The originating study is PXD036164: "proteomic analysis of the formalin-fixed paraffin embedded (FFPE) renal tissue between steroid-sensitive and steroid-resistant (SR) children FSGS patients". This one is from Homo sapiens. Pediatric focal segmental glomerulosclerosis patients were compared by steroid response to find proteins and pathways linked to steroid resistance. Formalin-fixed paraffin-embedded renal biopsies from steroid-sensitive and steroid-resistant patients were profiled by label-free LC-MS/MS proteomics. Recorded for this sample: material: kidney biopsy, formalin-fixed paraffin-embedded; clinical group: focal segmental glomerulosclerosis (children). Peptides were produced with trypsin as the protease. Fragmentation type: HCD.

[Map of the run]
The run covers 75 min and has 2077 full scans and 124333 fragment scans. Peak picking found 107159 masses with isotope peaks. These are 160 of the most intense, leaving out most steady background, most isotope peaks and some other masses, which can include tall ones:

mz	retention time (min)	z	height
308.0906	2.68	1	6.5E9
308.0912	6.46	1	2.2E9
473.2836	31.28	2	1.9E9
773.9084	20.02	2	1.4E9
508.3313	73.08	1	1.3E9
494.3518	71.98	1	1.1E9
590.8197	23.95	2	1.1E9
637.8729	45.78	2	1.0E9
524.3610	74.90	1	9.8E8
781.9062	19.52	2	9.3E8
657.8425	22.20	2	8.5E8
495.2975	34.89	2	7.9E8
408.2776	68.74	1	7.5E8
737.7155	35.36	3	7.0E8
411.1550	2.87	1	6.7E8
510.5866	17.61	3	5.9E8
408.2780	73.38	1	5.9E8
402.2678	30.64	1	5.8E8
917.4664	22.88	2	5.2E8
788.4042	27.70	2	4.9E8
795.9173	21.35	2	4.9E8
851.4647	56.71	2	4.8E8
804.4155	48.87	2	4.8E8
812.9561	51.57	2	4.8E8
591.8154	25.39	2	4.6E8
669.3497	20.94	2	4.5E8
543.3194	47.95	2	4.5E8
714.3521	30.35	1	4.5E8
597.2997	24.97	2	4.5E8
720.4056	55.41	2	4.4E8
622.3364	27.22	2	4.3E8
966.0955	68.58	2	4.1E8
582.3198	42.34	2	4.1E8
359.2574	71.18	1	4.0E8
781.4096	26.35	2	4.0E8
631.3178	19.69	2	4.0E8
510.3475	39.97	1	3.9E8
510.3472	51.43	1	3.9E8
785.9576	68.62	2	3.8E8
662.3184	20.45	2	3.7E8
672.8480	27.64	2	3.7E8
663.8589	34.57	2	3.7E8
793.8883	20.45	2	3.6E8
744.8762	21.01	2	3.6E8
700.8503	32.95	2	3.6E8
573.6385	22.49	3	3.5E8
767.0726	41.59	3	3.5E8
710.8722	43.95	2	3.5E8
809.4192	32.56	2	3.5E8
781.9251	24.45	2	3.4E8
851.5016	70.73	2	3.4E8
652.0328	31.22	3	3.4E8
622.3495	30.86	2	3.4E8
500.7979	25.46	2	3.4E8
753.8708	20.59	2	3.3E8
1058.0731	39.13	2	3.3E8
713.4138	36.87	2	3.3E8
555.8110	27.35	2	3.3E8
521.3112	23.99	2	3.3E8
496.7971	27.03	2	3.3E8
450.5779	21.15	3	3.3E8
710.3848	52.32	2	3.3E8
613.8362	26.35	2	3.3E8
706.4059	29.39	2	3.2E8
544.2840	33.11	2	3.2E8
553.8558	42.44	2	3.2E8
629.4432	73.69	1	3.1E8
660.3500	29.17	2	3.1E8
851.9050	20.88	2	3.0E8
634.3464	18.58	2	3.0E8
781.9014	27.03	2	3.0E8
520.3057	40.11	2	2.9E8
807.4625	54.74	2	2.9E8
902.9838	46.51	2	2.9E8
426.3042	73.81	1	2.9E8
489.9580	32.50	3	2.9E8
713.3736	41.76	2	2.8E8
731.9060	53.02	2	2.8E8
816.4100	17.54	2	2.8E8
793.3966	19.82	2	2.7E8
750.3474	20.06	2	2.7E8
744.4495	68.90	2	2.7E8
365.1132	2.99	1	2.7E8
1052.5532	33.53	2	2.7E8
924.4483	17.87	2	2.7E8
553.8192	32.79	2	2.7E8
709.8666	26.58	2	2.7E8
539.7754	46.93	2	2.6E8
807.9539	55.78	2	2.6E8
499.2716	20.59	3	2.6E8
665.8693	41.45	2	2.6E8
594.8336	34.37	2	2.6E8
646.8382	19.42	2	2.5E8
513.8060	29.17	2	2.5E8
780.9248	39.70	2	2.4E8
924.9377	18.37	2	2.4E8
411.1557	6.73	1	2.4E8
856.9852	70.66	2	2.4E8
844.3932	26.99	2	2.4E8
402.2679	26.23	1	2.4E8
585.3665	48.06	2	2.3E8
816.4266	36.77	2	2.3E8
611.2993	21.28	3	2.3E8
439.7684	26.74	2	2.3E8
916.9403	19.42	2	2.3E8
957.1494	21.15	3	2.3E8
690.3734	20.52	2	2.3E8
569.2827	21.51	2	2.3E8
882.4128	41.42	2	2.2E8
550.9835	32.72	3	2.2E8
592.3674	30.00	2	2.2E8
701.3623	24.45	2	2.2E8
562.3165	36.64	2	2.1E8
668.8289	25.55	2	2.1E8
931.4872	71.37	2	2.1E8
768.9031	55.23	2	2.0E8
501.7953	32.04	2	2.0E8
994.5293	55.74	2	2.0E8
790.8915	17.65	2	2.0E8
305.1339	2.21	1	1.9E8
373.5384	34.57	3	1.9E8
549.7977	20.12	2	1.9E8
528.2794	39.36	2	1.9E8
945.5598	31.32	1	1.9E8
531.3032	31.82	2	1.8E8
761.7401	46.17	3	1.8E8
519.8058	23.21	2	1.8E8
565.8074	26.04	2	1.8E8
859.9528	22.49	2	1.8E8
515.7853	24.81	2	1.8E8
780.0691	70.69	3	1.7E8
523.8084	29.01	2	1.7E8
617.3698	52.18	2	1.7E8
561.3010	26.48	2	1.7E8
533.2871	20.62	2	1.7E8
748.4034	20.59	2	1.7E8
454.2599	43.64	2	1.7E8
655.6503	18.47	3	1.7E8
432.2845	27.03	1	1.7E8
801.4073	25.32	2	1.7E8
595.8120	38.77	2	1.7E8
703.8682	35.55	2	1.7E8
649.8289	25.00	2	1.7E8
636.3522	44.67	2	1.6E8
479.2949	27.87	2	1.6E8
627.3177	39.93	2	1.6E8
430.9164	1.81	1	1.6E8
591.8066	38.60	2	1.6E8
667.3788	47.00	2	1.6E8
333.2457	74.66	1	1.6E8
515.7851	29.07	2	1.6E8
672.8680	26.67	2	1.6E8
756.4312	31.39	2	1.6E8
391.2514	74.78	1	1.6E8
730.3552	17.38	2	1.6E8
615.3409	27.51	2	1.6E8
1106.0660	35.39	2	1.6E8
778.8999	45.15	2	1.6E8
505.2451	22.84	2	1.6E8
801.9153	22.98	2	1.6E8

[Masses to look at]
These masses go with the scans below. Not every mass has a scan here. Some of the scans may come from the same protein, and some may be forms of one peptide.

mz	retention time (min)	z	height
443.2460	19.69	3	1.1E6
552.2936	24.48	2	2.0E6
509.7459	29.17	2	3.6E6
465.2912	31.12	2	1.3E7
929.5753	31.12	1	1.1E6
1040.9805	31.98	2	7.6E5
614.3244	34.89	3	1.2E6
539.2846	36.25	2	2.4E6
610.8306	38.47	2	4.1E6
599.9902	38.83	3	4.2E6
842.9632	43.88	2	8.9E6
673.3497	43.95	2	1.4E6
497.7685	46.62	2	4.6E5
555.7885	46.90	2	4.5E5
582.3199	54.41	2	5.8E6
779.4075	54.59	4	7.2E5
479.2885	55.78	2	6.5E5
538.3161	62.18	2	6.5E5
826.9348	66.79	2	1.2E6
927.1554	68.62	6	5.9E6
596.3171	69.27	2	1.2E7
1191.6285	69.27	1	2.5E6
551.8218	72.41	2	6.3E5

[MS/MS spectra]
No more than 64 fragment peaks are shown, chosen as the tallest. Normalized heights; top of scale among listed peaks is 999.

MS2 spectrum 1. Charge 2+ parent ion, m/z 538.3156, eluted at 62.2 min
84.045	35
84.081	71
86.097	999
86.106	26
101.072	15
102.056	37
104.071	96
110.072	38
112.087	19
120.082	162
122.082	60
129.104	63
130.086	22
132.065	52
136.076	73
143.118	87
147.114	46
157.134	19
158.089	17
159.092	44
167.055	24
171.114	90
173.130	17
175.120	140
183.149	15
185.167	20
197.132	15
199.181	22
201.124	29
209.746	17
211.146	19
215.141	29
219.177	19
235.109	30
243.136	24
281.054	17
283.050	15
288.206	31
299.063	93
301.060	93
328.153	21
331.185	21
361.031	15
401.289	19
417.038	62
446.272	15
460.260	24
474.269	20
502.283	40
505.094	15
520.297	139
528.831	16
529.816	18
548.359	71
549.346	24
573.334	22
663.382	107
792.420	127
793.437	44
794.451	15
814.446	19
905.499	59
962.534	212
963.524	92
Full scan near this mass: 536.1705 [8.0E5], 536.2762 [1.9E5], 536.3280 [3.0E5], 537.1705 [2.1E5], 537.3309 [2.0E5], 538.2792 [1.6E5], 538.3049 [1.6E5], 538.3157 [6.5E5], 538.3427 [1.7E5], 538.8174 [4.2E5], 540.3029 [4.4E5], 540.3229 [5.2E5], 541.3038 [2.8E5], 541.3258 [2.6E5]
Annotation:
* 175.120 = y(1)+
* 288.206 = y(2)+
* 401.289 = y(3)+
* 548.359 = y(4)+
* 663.382 = y(5)+
* 792.420 = y(6)+
* 905.499 = y(7)+
* 962.534 = y(8)+
* 171.114 = b(2)+
* 158.089 = y(1)-NH3+
* 143.118 = a(2)+
* 215.141 = int LE-CO
* 243.136 = int LE
* 84.045 = immonium E-H2O
* 86.097 = immonium L/I
* 102.056 = immonium E
* 112.087 = immonium R-NH3
* 120.082 = immonium F
Hits:
1. IGLEN[Deamidated]FLLR 99%

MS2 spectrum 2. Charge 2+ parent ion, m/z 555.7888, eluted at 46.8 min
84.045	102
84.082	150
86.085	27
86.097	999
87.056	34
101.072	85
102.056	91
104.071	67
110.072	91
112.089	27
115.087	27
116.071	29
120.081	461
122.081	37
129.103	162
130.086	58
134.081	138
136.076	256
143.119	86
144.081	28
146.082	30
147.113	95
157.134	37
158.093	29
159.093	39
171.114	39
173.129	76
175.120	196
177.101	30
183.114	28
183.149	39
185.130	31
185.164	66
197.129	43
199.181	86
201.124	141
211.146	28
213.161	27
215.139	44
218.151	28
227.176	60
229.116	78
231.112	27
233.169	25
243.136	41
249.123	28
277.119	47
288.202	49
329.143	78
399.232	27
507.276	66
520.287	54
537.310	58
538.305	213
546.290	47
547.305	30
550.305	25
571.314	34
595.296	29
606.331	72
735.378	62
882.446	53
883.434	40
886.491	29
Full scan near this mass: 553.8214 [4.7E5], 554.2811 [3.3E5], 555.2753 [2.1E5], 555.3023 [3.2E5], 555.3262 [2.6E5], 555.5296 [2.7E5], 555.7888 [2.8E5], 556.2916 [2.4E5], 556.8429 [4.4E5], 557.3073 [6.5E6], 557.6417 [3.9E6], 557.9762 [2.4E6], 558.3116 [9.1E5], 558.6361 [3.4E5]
Annotation:
* 175.120 = y(1)+
* 507.276 = y(4)+
* 606.331 = y(5)+
* 735.378 = y(6)+
* 882.446 = y(7)+
* 229.116 = b(2)+
* 158.093 = y(1)-NH3+
* 201.124 = a(2)+
* 143.119 = int VA-CO
* 171.114 = int VA
* 249.123 = int FQ[Deamidated]-CO
* 277.119 = int FQ[Deamidated]
* 86.097 = immonium L/I
* 87.056 = immonium N
* 120.081 = immonium F
Hits:
1. DLFQ[Deamidated]VAFNR 60%
2. something else 40%

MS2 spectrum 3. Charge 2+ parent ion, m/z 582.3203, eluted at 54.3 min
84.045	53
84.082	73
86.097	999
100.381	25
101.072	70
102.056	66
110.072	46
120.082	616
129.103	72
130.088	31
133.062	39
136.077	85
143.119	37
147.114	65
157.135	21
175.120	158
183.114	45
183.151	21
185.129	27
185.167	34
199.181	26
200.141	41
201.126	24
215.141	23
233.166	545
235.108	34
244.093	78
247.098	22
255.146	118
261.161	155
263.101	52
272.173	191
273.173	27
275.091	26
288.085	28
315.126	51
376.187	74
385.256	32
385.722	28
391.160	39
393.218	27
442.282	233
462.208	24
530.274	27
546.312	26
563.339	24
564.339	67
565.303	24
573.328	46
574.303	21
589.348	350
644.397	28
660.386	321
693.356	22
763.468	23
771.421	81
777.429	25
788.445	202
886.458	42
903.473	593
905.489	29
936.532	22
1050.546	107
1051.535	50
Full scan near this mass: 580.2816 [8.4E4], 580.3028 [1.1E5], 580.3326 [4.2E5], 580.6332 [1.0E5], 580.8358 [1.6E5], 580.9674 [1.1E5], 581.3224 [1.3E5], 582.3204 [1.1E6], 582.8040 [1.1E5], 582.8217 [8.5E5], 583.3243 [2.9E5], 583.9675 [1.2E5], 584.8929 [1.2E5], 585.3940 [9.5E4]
Annotation:
* 175.120 = y(1)+
* 272.173 = y(2)+
* 385.256 = y(3)+
* 442.282 = y(4)+
* 589.348 = y(5)+
* 660.386 = y(6)+
* 788.445 = y(7)+
* 903.473 = y(8)+
* 1050.546 = y(9)+
* 261.161 = b(2)+
* 376.187 = b(3)+
* 255.146 = y(2)-NH3+
* 771.421 = y(7)-NH3+
* 233.166 = a(2)+
* 235.108 = int FD-CO
* 244.093 = int DQ
* 263.101 = int FD
* 391.160 = int FDQ
* 84.045 = immonium Q-NH3
* 86.097 = immonium L/I
* 101.072 = immonium Q
* 120.082 = immonium F
Hits:
1. LFDQAFGLPR 99%

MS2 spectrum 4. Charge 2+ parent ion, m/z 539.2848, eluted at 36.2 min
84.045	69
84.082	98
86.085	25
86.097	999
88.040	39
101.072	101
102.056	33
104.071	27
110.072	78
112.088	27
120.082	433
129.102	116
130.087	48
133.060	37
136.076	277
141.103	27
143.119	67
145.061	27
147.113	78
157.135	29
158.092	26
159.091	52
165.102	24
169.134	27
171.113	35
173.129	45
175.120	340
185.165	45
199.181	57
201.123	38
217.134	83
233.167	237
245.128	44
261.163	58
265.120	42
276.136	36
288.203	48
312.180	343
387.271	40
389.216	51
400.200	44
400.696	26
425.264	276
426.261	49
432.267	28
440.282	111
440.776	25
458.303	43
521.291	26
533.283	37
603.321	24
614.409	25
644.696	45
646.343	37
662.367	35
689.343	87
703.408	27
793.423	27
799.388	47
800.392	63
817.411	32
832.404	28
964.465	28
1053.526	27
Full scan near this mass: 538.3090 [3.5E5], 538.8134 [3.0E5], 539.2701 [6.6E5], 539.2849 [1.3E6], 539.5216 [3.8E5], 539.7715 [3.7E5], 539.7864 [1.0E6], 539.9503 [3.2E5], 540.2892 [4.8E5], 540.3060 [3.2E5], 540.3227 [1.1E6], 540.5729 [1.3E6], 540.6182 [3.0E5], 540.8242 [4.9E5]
Annotation:
* 175.120 = y(1)+
* 312.180 = y(2)+
* 425.264 = y(3)+
* 689.343 = y(5)+
* 817.411 = y(6)+
* 964.465 = y(7)+
* 261.163 = b(2)+
* 389.216 = b(3)+
* 158.092 = y(1)-NH3+
* 400.696 = y(6)-NH3++
* 233.167 = a(2)+
* 276.136 = int FQ
* 84.045 = immonium Q-NH3
* 86.097 = immonium L/I
* 101.072 = immonium Q
* 110.072 = immonium H
* 112.088 = immonium R-NH3
* 120.082 = immonium F
Hits:
1. LFQC[Trioxidation]LLHR 90%

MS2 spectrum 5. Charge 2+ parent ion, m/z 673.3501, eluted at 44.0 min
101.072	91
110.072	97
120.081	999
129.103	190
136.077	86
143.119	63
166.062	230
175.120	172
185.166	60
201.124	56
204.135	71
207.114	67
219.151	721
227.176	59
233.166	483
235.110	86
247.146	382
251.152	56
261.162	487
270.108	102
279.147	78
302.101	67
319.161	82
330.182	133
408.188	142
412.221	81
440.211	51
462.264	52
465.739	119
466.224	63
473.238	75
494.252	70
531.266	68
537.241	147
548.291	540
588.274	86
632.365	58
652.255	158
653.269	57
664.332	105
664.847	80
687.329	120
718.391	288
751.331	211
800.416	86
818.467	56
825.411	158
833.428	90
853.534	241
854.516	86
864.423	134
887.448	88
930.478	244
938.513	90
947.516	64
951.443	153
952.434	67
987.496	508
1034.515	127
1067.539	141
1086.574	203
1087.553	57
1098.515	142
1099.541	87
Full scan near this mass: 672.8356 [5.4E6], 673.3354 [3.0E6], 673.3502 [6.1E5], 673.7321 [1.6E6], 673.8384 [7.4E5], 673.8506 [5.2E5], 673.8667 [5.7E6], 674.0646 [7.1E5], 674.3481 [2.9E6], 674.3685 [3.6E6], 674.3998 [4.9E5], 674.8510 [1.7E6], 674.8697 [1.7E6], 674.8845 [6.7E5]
Annotation:
* 175.120 = y(1)+
* 462.264 = y(4)+
* 825.411 = y(7)+
* 1067.539 = y(9)+
* 166.062 = b(1)+
* 279.147 = b(2)+
* 408.188 = b(3)+
* 251.152 = a(2)+
* 664.332 = precursor-H2O++
* 110.072 = immonium H
* 120.081 = immonium F
Hits:
1. [Formyl]-HIEIFTDLSSR 50%
2. something else 50%

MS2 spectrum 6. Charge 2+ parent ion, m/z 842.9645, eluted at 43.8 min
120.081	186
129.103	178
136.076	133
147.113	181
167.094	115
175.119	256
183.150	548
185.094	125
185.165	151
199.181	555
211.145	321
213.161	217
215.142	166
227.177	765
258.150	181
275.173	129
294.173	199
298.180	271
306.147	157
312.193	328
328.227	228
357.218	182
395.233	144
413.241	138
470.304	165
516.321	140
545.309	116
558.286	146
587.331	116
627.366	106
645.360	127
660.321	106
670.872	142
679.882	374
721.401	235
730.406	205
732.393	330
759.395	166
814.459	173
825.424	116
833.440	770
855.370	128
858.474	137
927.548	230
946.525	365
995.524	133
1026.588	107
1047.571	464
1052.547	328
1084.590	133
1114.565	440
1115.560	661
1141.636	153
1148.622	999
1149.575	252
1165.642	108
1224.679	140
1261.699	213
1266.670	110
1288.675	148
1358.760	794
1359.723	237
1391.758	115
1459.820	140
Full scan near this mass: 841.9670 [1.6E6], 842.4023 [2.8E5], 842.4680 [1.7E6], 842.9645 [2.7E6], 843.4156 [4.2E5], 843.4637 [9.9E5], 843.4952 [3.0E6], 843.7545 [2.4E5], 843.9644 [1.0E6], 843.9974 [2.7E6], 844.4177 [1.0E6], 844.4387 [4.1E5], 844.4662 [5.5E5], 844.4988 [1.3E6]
Annotation: no ion series assigned
Hits: unknown

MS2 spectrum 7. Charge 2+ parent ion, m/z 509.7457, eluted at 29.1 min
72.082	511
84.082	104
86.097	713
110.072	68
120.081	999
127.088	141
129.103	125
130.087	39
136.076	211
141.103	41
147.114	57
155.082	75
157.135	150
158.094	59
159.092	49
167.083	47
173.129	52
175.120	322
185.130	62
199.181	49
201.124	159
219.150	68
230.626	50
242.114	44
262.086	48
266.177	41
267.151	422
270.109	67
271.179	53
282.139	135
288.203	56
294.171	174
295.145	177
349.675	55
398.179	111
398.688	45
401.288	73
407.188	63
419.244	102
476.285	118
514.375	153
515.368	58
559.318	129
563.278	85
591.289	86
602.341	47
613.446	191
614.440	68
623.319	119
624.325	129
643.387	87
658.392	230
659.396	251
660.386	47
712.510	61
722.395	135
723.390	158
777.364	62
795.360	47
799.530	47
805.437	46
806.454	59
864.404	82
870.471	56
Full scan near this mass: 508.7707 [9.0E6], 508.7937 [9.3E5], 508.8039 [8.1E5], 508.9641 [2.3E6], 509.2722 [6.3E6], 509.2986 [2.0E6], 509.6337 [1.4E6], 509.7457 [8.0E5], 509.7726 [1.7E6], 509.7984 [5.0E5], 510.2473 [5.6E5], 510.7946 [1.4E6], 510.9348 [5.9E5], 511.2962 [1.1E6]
Annotation:
* 175.120 = y(1)+
* 419.244 = y(3)+
* 591.289 = y(4)+
* 777.364 = y(5)+
* 864.404 = y(6)+
* 155.082 = b(2)+
* 242.114 = b(3)+
* 158.094 = y(1)-NH3+
* 127.088 = a(2)+
* 120.081 = immonium F
* 159.092 = immonium W
Hits:
1. GPSWD[Carbamidomethyl]PFR 65%
2. something else 35%

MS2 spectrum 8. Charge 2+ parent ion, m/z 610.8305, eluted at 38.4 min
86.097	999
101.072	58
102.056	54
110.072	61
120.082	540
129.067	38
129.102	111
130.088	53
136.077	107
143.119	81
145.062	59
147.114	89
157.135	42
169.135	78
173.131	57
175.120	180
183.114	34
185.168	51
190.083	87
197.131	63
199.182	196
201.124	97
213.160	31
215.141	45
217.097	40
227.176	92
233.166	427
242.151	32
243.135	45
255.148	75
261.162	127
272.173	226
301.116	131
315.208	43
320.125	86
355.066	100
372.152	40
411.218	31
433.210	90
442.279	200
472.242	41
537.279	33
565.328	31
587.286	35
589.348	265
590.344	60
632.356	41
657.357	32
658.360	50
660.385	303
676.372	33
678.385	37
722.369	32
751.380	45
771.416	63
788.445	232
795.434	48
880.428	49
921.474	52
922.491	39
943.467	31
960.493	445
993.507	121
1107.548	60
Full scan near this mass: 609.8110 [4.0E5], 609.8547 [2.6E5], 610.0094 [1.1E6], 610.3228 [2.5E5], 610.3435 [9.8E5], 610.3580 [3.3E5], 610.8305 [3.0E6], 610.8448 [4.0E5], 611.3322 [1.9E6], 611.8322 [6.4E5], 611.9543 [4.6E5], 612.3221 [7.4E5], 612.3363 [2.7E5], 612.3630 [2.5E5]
Compared with scan 3, the neutral mass is about 57.02 Da heavier. The peaks in common include that scan's b(2)+, y(1)+, y(2)+, y(4)+, y(5)+, y(6)+ and y(7)+. Moved by the same mass: that scan's b(3)+ to 433.210, y(8)+ to 960.493.
Annotation:
* 175.120 = y(1)+
* 272.173 = y(2)+
* 442.279 = y(4)+
* 589.348 = y(5)+
* 660.385 = y(6)+
* 788.445 = y(7)+
* 960.493 = y(8)+
* 261.162 = b(2)+
* 433.210 = b(3)+
* 255.148 = y(2)-NH3+
* 771.416 = y(7)-NH3+
* 943.467 = y(8)-NH3+
* 472.242 = y(8)-NH3++
* 233.166 = a(2)+
* 301.116 = int D[Carbamidomethyl]Q
* 320.125 = int FD[Carbamidomethyl]
* 372.152 = int D[Carbamidomethyl]QA
* 86.097 = immonium L/I
* 101.072 = immonium Q
* 120.082 = immonium F
Hits:
1. LFD[Carbamidomethyl]QAFGLPR 90%

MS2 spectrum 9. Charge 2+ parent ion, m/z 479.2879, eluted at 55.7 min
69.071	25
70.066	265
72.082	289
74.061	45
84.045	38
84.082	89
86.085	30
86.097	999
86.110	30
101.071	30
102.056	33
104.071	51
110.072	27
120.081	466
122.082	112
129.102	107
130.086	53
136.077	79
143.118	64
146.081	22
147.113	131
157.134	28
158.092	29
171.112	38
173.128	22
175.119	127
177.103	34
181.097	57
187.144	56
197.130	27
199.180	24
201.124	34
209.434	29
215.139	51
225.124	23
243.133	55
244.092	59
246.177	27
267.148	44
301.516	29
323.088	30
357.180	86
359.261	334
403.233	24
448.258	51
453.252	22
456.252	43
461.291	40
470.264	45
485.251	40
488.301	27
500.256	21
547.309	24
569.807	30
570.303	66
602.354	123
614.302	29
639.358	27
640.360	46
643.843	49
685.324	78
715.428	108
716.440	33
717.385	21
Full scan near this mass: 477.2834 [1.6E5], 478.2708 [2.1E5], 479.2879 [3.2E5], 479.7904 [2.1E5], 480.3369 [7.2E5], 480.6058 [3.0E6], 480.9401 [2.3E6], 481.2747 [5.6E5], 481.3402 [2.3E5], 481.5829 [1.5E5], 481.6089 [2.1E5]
Annotation:
* 147.113 = y(1)+
* 246.177 = y(2)+
* 359.261 = y(3)+
* 488.301 = y(4)+
* 602.354 = y(5)+
* 715.428 = y(6)+
* 243.133 = b(2)+
* 470.264 = b(4)+
* 129.102 = y(1)-H2O+
* 130.086 = y(1)-NH3+
* 225.124 = b(2)-H2O+
* 102.056 = a(1)+
* 215.139 = a(2)+
* 244.092 = int NE
* 72.082 = immonium V
* 74.061 = immonium T
* 84.045 = immonium E-H2O
* 84.082 = immonium K-NH3
* 86.097 = immonium L/I
Hits:
1. [Formyl]-TLINELVK 90%

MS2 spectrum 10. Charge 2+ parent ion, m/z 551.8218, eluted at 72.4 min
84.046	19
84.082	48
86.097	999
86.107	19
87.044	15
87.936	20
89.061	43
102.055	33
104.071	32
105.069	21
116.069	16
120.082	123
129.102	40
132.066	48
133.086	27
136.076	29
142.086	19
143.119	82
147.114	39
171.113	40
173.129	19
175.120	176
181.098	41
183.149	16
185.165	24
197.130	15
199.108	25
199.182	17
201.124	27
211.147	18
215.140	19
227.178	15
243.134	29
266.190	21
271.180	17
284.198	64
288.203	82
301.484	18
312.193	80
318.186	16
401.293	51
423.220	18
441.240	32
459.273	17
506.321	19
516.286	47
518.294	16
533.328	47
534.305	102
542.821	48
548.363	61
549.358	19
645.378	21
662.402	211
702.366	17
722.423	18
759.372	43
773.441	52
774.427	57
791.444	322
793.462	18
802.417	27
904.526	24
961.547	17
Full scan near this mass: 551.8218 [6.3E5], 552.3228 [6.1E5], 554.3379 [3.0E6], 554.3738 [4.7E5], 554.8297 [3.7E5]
Compared with scan 1, the neutral mass is about 27.01 Da heavier. The peaks in common include scan 1's y(1)+, y(2)+, y(3)+ and y(4)+.
Annotation:
* 175.120 = y(1)+
* 288.203 = y(2)+
* 401.293 = y(3)+
* 548.363 = y(4)+
* 662.402 = y(5)+
* 791.444 = y(6)+
* 904.526 = y(7)+
* 961.547 = y(8)+
* 142.086 = b(1)+
* 199.108 = b(2)+
* 312.193 = b(3)+
* 441.240 = b(4)+
* 271.180 = y(2)-NH3+
* 645.378 = y(5)-NH3+
* 773.441 = y(6)-H2O+
* 774.427 = y(6)-NH3+
* 181.098 = b(2)-H2O+
* 423.220 = b(4)-H2O+
* 171.113 = a(2)+
* 284.198 = a(3)+
* 542.821 = precursor-H2O++
* 199.182 = int LL-CO
* 215.140 = int LE-CO
* 227.178 = int LL
* 243.134 = int LE
* 84.046 = immonium E-H2O
* 86.097 = immonium L/I
* 102.055 = immonium E
* 120.082 = immonium F
Hits:
1. [Formyl]-IGLENFLLR 90%

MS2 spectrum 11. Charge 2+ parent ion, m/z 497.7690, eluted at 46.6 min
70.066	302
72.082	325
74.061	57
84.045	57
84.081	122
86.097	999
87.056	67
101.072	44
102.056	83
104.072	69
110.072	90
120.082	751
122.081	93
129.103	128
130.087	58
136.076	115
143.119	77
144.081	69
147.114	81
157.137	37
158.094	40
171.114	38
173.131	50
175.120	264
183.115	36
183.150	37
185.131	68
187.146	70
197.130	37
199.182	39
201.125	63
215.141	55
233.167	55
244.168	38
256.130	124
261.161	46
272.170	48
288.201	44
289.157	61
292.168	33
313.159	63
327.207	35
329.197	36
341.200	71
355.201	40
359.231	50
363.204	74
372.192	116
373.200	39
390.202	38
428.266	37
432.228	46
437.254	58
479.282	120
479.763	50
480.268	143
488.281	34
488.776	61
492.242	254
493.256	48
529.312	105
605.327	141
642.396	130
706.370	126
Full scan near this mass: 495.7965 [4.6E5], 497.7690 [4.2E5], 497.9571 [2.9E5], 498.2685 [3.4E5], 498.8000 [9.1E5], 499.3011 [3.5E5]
Annotation:
* 175.120 = y(1)+
* 363.204 = y(3)+
* 492.242 = y(4)+
* 605.327 = y(5)+
* 706.370 = y(6)+
* 289.157 = b(2)+
* 390.202 = b(3)+
* 158.094 = y(1)-NH3+
* 372.192 = b(3)-H2O+
* 261.161 = a(2)+
* 187.146 = int TI-CO
* 197.130 = int TI-H2O
* 215.141 = int TI
* 74.061 = immonium T
* 84.045 = immonium E-H2O
* 86.097 = immonium L/I
* 102.056 = immonium E
* 120.082 = immonium F
Hits:
1. [Formyl]-IFTIESTR 85%
2. something else 15%

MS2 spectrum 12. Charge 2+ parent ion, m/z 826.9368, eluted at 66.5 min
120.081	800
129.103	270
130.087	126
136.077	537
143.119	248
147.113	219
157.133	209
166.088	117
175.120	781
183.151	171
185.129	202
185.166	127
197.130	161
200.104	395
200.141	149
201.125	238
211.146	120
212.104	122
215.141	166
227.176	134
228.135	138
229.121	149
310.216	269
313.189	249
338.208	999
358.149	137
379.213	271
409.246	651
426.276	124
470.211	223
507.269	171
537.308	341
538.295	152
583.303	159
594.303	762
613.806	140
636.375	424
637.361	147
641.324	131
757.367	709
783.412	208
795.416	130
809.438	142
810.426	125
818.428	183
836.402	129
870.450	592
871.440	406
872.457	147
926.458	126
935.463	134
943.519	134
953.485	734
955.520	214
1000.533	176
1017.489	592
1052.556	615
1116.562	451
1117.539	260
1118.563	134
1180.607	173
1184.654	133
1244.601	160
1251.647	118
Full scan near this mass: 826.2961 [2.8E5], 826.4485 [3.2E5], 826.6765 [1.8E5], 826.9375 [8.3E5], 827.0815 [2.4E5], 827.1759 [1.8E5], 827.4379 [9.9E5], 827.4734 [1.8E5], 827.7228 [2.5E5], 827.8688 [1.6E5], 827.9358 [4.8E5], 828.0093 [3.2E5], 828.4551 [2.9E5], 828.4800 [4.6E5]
Annotation:
* 175.120 = y(1)+
* 379.213 = y(3)+
* 507.269 = y(4)+
* 594.303 = y(5)+
* 757.367 = y(6)+
* 870.450 = y(7)+
* 1017.489 = y(8)+
* 1116.562 = y(9)+
* 338.208 = b(3)+
* 409.246 = b(4)+
* 537.308 = b(5)+
* 636.375 = b(6)+
* 783.412 = b(7)+
* 953.485 = y(8)-CH4SO+
* 1052.556 = y(9)-CH4SO+
* 613.806 = y(10)-H2O++
* 1251.647 = y(11)-CH4SO+
* 197.130 = a(2)+
* 310.216 = a(3)+
* 157.133 = int IA-CO
* 185.129 = int IA
* 200.104 = int AQ
* 200.141 = int QV-CO
* 227.176 = int LI
* 228.135 = int QV
* 313.189 = int IAQ
* 426.276 = int LIAQ
* 120.081 = immonium F
* 136.077 = immonium Y
Hits:
1. [Gln->pyro-Glu]-QLIAQVM[Oxidation]LYSQGFR 99%

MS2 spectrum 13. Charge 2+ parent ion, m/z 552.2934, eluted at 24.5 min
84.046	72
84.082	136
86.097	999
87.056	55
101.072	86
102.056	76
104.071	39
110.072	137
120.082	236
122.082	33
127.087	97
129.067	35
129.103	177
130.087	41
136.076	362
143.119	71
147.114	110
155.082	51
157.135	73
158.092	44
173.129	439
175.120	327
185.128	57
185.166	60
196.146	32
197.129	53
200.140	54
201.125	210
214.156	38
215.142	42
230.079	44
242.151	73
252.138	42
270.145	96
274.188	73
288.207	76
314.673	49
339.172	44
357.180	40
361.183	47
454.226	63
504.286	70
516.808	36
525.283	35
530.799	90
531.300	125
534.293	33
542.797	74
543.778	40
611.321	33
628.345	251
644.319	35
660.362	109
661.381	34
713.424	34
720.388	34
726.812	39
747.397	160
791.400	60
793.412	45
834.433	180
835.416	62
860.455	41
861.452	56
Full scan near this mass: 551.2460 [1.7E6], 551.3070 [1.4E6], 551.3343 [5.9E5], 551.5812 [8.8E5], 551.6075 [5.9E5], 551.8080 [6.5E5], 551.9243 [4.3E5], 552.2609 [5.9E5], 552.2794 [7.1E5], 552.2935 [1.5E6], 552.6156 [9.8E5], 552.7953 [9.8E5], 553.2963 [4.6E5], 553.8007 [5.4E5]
Annotation:
* 175.120 = y(1)+
* 288.207 = y(2)+
* 504.286 = y(4)+
* 660.362 = y(6)+
* 747.397 = y(7)+
* 834.433 = y(8)+
* 270.145 = b(2)+
* 357.180 = b(3)+
* 158.092 = y(1)-NH3+
* 252.138 = b(2)-H2O+
* 339.172 = b(3)-H2O+
* 129.067 = a(1)+
* 242.151 = a(2)+
* 543.778 = precursor-NH3++
* 84.046 = immonium E-H2O
* 86.097 = immonium L/I
* 101.072 = immonium Q
* 102.056 = immonium E
Hits:
1. [Formyl]-QLSSGVSEIR 75%
2. something else 25%

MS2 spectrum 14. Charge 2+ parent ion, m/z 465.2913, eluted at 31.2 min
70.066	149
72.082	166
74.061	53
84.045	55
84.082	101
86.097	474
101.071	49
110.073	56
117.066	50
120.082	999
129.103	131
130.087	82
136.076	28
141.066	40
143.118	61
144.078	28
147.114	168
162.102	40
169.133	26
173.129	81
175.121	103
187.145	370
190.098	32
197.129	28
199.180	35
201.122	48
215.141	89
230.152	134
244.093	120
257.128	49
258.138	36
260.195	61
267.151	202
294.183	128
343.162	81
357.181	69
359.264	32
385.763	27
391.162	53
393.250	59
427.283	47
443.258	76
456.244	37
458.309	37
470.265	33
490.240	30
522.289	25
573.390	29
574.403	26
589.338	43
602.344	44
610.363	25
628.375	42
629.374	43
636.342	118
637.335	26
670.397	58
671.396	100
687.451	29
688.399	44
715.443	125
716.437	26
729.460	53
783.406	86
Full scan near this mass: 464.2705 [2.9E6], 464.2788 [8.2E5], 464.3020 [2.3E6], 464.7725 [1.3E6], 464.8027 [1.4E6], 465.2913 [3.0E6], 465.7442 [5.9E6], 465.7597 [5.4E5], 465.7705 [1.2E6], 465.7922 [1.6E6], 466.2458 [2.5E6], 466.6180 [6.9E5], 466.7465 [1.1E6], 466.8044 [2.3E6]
Compared with scan 9, the neutral mass is about 27.99 Da lighter. Recurring here: that scan's y(1)+, y(3)+, y(5)+ and y(6)+. Shifted by that mass: scan 9's b(2)+ to 215.141.
Annotation:
* 147.114 = y(1)+
* 359.264 = y(3)+
* 602.344 = y(5)+
* 715.443 = y(6)+
* 215.141 = b(2)+
* 129.103 = y(1)-H2O+
* 130.087 = y(1)-NH3+
* 197.129 = b(2)-H2O+
* 74.061 = a(1)+
* 187.145 = a(2)+
* 357.181 = int INE
* 456.244 = int NELV
* 470.265 = int LINE
* 72.082 = immonium V
* 84.045 = immonium E-H2O
* 84.082 = immonium K-NH3
* 86.097 = immonium L/I
Hits:
1. TLINELVK 90%

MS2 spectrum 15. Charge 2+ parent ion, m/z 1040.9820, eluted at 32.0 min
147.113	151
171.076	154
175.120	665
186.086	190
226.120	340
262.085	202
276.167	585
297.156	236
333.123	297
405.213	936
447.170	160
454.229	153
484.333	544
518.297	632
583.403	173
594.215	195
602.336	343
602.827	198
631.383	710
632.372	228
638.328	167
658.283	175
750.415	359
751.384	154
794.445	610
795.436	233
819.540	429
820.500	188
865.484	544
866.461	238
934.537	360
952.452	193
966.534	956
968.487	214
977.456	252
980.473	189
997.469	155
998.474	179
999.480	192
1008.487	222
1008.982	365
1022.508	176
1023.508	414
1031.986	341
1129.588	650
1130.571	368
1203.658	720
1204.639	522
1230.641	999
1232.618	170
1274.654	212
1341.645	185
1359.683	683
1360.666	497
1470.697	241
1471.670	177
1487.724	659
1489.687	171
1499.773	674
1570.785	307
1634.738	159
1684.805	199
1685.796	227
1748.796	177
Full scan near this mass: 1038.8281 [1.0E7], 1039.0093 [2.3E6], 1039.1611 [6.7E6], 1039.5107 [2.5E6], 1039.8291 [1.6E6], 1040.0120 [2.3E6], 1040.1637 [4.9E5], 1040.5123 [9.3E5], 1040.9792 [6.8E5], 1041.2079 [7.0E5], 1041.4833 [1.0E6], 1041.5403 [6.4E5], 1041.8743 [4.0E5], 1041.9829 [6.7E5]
Annotation:
* 175.120 = y(1)+
* 276.167 = y(2)+
* 405.213 = y(3)+
* 518.297 = y(4)+
* 631.383 = y(5)+
* 794.445 = y(6)+
* 865.484 = y(7)+
* 966.534 = y(8)+
* 1129.588 = y(9)+
* 1230.641 = y(10)+
* 1359.683 = y(11)+
* 1487.724 = y(12)+
* 1748.796 = y(14)+
* 186.086 = b(2)+
* 333.123 = b(3)+
* 447.170 = b(4)+
* 1341.645 = y(11)-H2O+
* 1470.697 = y(12)-NH3+
* 1570.785 = y(13)-CH4SO+
* 262.085 = int M[Oxidation]N
Hits:
1. NAM[Oxidation]NM[Oxidation]QETYTAYLIETR 99%

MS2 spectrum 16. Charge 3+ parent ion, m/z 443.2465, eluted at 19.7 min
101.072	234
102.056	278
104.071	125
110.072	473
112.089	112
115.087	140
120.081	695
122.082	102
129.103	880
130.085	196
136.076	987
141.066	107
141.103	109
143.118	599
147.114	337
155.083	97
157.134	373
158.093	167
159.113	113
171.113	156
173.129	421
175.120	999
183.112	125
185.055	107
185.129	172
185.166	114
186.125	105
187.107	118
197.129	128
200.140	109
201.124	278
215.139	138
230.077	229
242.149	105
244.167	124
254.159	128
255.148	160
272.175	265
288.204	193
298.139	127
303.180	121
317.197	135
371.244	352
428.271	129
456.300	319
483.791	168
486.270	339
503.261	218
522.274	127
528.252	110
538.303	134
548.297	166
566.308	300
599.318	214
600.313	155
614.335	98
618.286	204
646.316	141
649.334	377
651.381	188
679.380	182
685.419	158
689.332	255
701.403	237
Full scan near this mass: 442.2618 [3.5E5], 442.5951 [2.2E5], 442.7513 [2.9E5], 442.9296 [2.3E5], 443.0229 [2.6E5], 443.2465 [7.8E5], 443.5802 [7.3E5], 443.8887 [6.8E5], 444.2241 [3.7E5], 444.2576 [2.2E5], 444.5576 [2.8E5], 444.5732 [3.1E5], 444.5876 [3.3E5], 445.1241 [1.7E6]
Annotation:
* 175.120 = y(1)+
* 272.175 = y(2)+
* 371.244 = y(3)+
* 186.125 = y(3)++
* 486.270 = y(4)+
* 649.334 = y(5)+
* 254.159 = b(2)+
* 566.308 = b(6)+
* 158.093 = y(1)-NH3+
* 255.148 = y(2)-NH3+
* 548.297 = b(6)-H2O+
* 112.089 = immonium R-NH3
* 136.076 = immonium Y
Hits:
1. RPGPGTLYDVPR 99%

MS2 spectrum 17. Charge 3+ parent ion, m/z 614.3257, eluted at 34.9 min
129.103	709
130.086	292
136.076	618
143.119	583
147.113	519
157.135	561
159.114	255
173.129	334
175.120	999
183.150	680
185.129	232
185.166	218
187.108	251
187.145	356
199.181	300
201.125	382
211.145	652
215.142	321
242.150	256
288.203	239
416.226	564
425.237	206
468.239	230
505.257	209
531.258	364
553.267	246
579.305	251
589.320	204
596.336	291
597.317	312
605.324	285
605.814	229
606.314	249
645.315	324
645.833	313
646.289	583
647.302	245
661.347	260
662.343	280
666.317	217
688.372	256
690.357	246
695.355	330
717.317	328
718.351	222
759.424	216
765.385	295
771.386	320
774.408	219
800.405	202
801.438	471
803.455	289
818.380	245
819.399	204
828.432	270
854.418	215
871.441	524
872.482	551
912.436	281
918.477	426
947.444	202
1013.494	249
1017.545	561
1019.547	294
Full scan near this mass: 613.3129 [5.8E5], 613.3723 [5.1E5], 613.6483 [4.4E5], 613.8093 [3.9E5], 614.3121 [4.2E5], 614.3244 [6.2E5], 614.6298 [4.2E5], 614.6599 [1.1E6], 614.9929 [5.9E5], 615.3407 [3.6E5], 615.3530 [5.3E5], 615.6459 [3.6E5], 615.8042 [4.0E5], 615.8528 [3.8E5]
Annotation:
* 147.113 = y(1)+
* 801.438 = y(7)+
* 872.482 = y(8)+
* 1019.547 = y(9)+
* 771.386 = y(13)++
* 871.441 = y(15)++
* 187.108 = b(2)+
* 129.103 = y(1)-H2O+
* 130.086 = y(1)-NH3+
* 159.114 = a(2)+
Hits:
1. VSLDVNH[Carbamidomethyl]FAPDELTVK 30%
2. VSLD[Carbamidomethyl]VNHFAPDELTVK 5%
3. something else 65%

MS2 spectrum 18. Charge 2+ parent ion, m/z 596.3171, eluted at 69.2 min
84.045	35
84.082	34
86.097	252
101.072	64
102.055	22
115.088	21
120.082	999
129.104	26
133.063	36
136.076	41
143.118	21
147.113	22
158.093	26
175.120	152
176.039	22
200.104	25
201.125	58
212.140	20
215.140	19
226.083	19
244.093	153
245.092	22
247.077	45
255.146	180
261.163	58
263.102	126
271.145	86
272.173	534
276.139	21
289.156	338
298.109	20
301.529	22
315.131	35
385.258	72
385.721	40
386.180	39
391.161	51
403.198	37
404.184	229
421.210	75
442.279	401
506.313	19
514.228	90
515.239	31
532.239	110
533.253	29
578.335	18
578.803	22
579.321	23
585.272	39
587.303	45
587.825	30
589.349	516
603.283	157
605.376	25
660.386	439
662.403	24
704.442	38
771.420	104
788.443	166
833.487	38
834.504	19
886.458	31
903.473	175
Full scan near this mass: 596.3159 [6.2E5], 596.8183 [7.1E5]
Against scan 3, this peptide measures about 27.99 Da heavier. Shared peaks include that scan's y(1)+, y(2)+, y(3)+, y(4)+, y(5)+, y(6)+, y(7)+ and y(8)+. Shifted by that mass: that scan's b(2)+ to 289.156, b(3)+ to 404.184.
Annotation:
* 175.120 = y(1)+
* 272.173 = y(2)+
* 385.258 = y(3)+
* 442.279 = y(4)+
* 589.349 = y(5)+
* 660.386 = y(6)+
* 788.443 = y(7)+
* 903.473 = y(8)+
* 289.156 = b(2)+
* 404.184 = b(3)+
* 532.239 = b(4)+
* 603.283 = b(5)+
* 158.093 = y(1)-NH3+
* 255.146 = y(2)-NH3+
* 771.420 = y(7)-NH3+
* 271.145 = b(2)-H2O+
* 514.228 = b(4)-H2O+
* 585.272 = b(5)-H2O+
* 261.163 = a(2)+
* 200.104 = int QA
* 244.093 = int DQ
* 263.102 = int FD
* 315.131 = int DQA
* 391.161 = int FDQ
* 84.045 = immonium Q-NH3
* 86.097 = immonium L/I
* 101.072 = immonium Q
* 120.082 = immonium F
Hits:
1. [Formyl]-LFDQAFGLPR 90%

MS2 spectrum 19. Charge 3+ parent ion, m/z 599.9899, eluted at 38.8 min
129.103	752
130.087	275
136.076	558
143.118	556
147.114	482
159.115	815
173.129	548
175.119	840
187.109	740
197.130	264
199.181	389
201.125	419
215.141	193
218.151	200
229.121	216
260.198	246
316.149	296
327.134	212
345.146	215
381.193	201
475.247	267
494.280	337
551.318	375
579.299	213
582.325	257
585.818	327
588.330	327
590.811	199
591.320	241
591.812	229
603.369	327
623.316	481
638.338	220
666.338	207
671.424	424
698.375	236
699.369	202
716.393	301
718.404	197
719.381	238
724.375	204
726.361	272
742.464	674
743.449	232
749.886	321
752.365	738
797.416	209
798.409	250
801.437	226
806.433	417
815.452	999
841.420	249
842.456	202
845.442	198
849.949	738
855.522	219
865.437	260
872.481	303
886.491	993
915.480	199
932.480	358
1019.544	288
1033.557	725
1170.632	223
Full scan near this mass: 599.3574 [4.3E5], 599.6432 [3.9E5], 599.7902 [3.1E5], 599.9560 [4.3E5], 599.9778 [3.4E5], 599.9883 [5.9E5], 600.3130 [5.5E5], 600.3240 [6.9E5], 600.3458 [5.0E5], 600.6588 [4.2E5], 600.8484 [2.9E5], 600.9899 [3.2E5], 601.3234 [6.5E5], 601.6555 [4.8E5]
Annotation:
* 147.114 = y(1)+
* 603.369 = y(5)+
* 718.404 = y(6)+
* 815.452 = y(7)+
* 886.491 = y(8)+
* 1033.557 = y(9)+
* 1170.632 = y(10)+
* 585.818 = y(10)++
* 749.886 = y(13)++
* 806.433 = y(14)++
* 849.949 = y(15)++
* 187.109 = b(2)+
* 726.361 = b(13)++
* 129.103 = y(1)-H2O+
* 130.087 = y(1)-NH3+
* 798.409 = y(7)-NH3+
* 797.416 = y(14)-H2O++
* 841.420 = y(15)-NH3++
* 159.115 = a(2)+
Hits:
1. VSLDVNHFAPDE[Methyl]LTVK 60%
2. VSLDVNHFAPD[Methyl]ELTVK 10%
3. something else 30%

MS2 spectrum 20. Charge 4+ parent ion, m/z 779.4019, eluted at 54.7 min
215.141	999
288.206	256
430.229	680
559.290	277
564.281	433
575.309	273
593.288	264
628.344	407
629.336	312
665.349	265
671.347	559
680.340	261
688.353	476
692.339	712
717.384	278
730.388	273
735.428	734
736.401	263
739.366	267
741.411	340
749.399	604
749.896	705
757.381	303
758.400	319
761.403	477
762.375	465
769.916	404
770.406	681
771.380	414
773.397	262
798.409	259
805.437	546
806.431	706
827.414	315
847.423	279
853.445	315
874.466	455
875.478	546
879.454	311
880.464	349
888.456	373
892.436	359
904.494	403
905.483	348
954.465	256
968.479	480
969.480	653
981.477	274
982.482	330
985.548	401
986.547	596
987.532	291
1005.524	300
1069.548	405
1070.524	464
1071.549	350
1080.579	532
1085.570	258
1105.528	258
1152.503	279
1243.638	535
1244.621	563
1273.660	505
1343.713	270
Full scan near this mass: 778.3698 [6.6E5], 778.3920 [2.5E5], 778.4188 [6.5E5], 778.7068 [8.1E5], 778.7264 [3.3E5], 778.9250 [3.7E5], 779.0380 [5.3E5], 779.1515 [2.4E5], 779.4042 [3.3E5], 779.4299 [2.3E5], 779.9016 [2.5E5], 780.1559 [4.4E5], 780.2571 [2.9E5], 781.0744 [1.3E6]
Annotation:
* 559.290 = y(5)+
* 888.456 = y(8)+
* 1243.638 = y(24)++
* 629.336 = b(6)+
* 1085.570 = y(10)-NH3+
Hits:
1. YTLPPGVDPTQVSSSLSPEGTLTVEAPM[Oxidation]PK 60%
2. something else 40%

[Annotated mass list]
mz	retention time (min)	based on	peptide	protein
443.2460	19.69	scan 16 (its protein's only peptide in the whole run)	RPGPGTLYDVPR	BCAR1 (rests on one peptide)
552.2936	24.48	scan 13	[Formyl]-QLSSGVSEIR (uncertain)	HSPB1, if the peptide is right
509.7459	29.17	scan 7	GPSWD[Carbamidomethyl]PFR (uncertain)	HSPB1, if the peptide is right
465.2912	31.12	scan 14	TLINELVK	DYNC1H1
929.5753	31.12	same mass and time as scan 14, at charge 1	TLINELVK	DYNC1H1
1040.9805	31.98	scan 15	NAM[Oxidation]NM[Oxidation]QETYTAYLIETR	SNX4
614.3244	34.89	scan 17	VSLDVNH[Carbamidomethyl]FAPDELTVK (only a guess)	HSPB1, if the peptide is right
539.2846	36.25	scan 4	LFQC[Trioxidation]LLHR	XRCC5
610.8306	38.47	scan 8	LFD[Carbamidomethyl]QAFGLPR	HSPB1
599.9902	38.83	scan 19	VSLDVNHFAPDE[Methyl]LTVK (uncertain)	HSPB1, if the peptide is right
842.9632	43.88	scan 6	no label	-
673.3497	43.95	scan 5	[Formyl]-HIEIFTDLSSR (uncertain)	XRCC5, if the peptide is right
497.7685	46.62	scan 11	[Formyl]-IFTIESTR	DYNC1H1
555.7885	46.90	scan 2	DLFQ[Deamidated]VAFNR (uncertain)	DYNC1H1, if the peptide is right
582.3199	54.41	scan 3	LFDQAFGLPR	HSPB1
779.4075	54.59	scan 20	YTLPPGVDPTQVSSSLSPEGTLTVEAPM[Oxidation]PK (uncertain)	HSPB1, if the peptide is right
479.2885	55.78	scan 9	[Formyl]-TLINELVK	DYNC1H1
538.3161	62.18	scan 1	IGLEN[Deamidated]FLLR	SNX4
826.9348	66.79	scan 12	[Gln->pyro-Glu]-QLIAQVM[Oxidation]LYSQGFR	DYNC1H1
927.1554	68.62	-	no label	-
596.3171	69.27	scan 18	[Formyl]-LFDQAFGLPR	HSPB1
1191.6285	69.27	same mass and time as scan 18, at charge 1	[Formyl]-LFDQAFGLPR	HSPB1
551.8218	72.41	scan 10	[Formyl]-IGLENFLLR	SNX4

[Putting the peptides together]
- Scans 1, 10 and 15: 2 peptides of Sorting nexin-4 (SNX4, O95219). These scans cover residues 72-88 and 156-164 of its 450 residues.
- Scans 9, 11, 12 and 14: 3 peptides of Cytoplasmic dynein 1 heavy chain 1 (DYNC1H1, Q14204). These scans cover residues 717-724, 2047-2060 and 4450-4457 of its 4646 residues. Scan 2 may belong here too.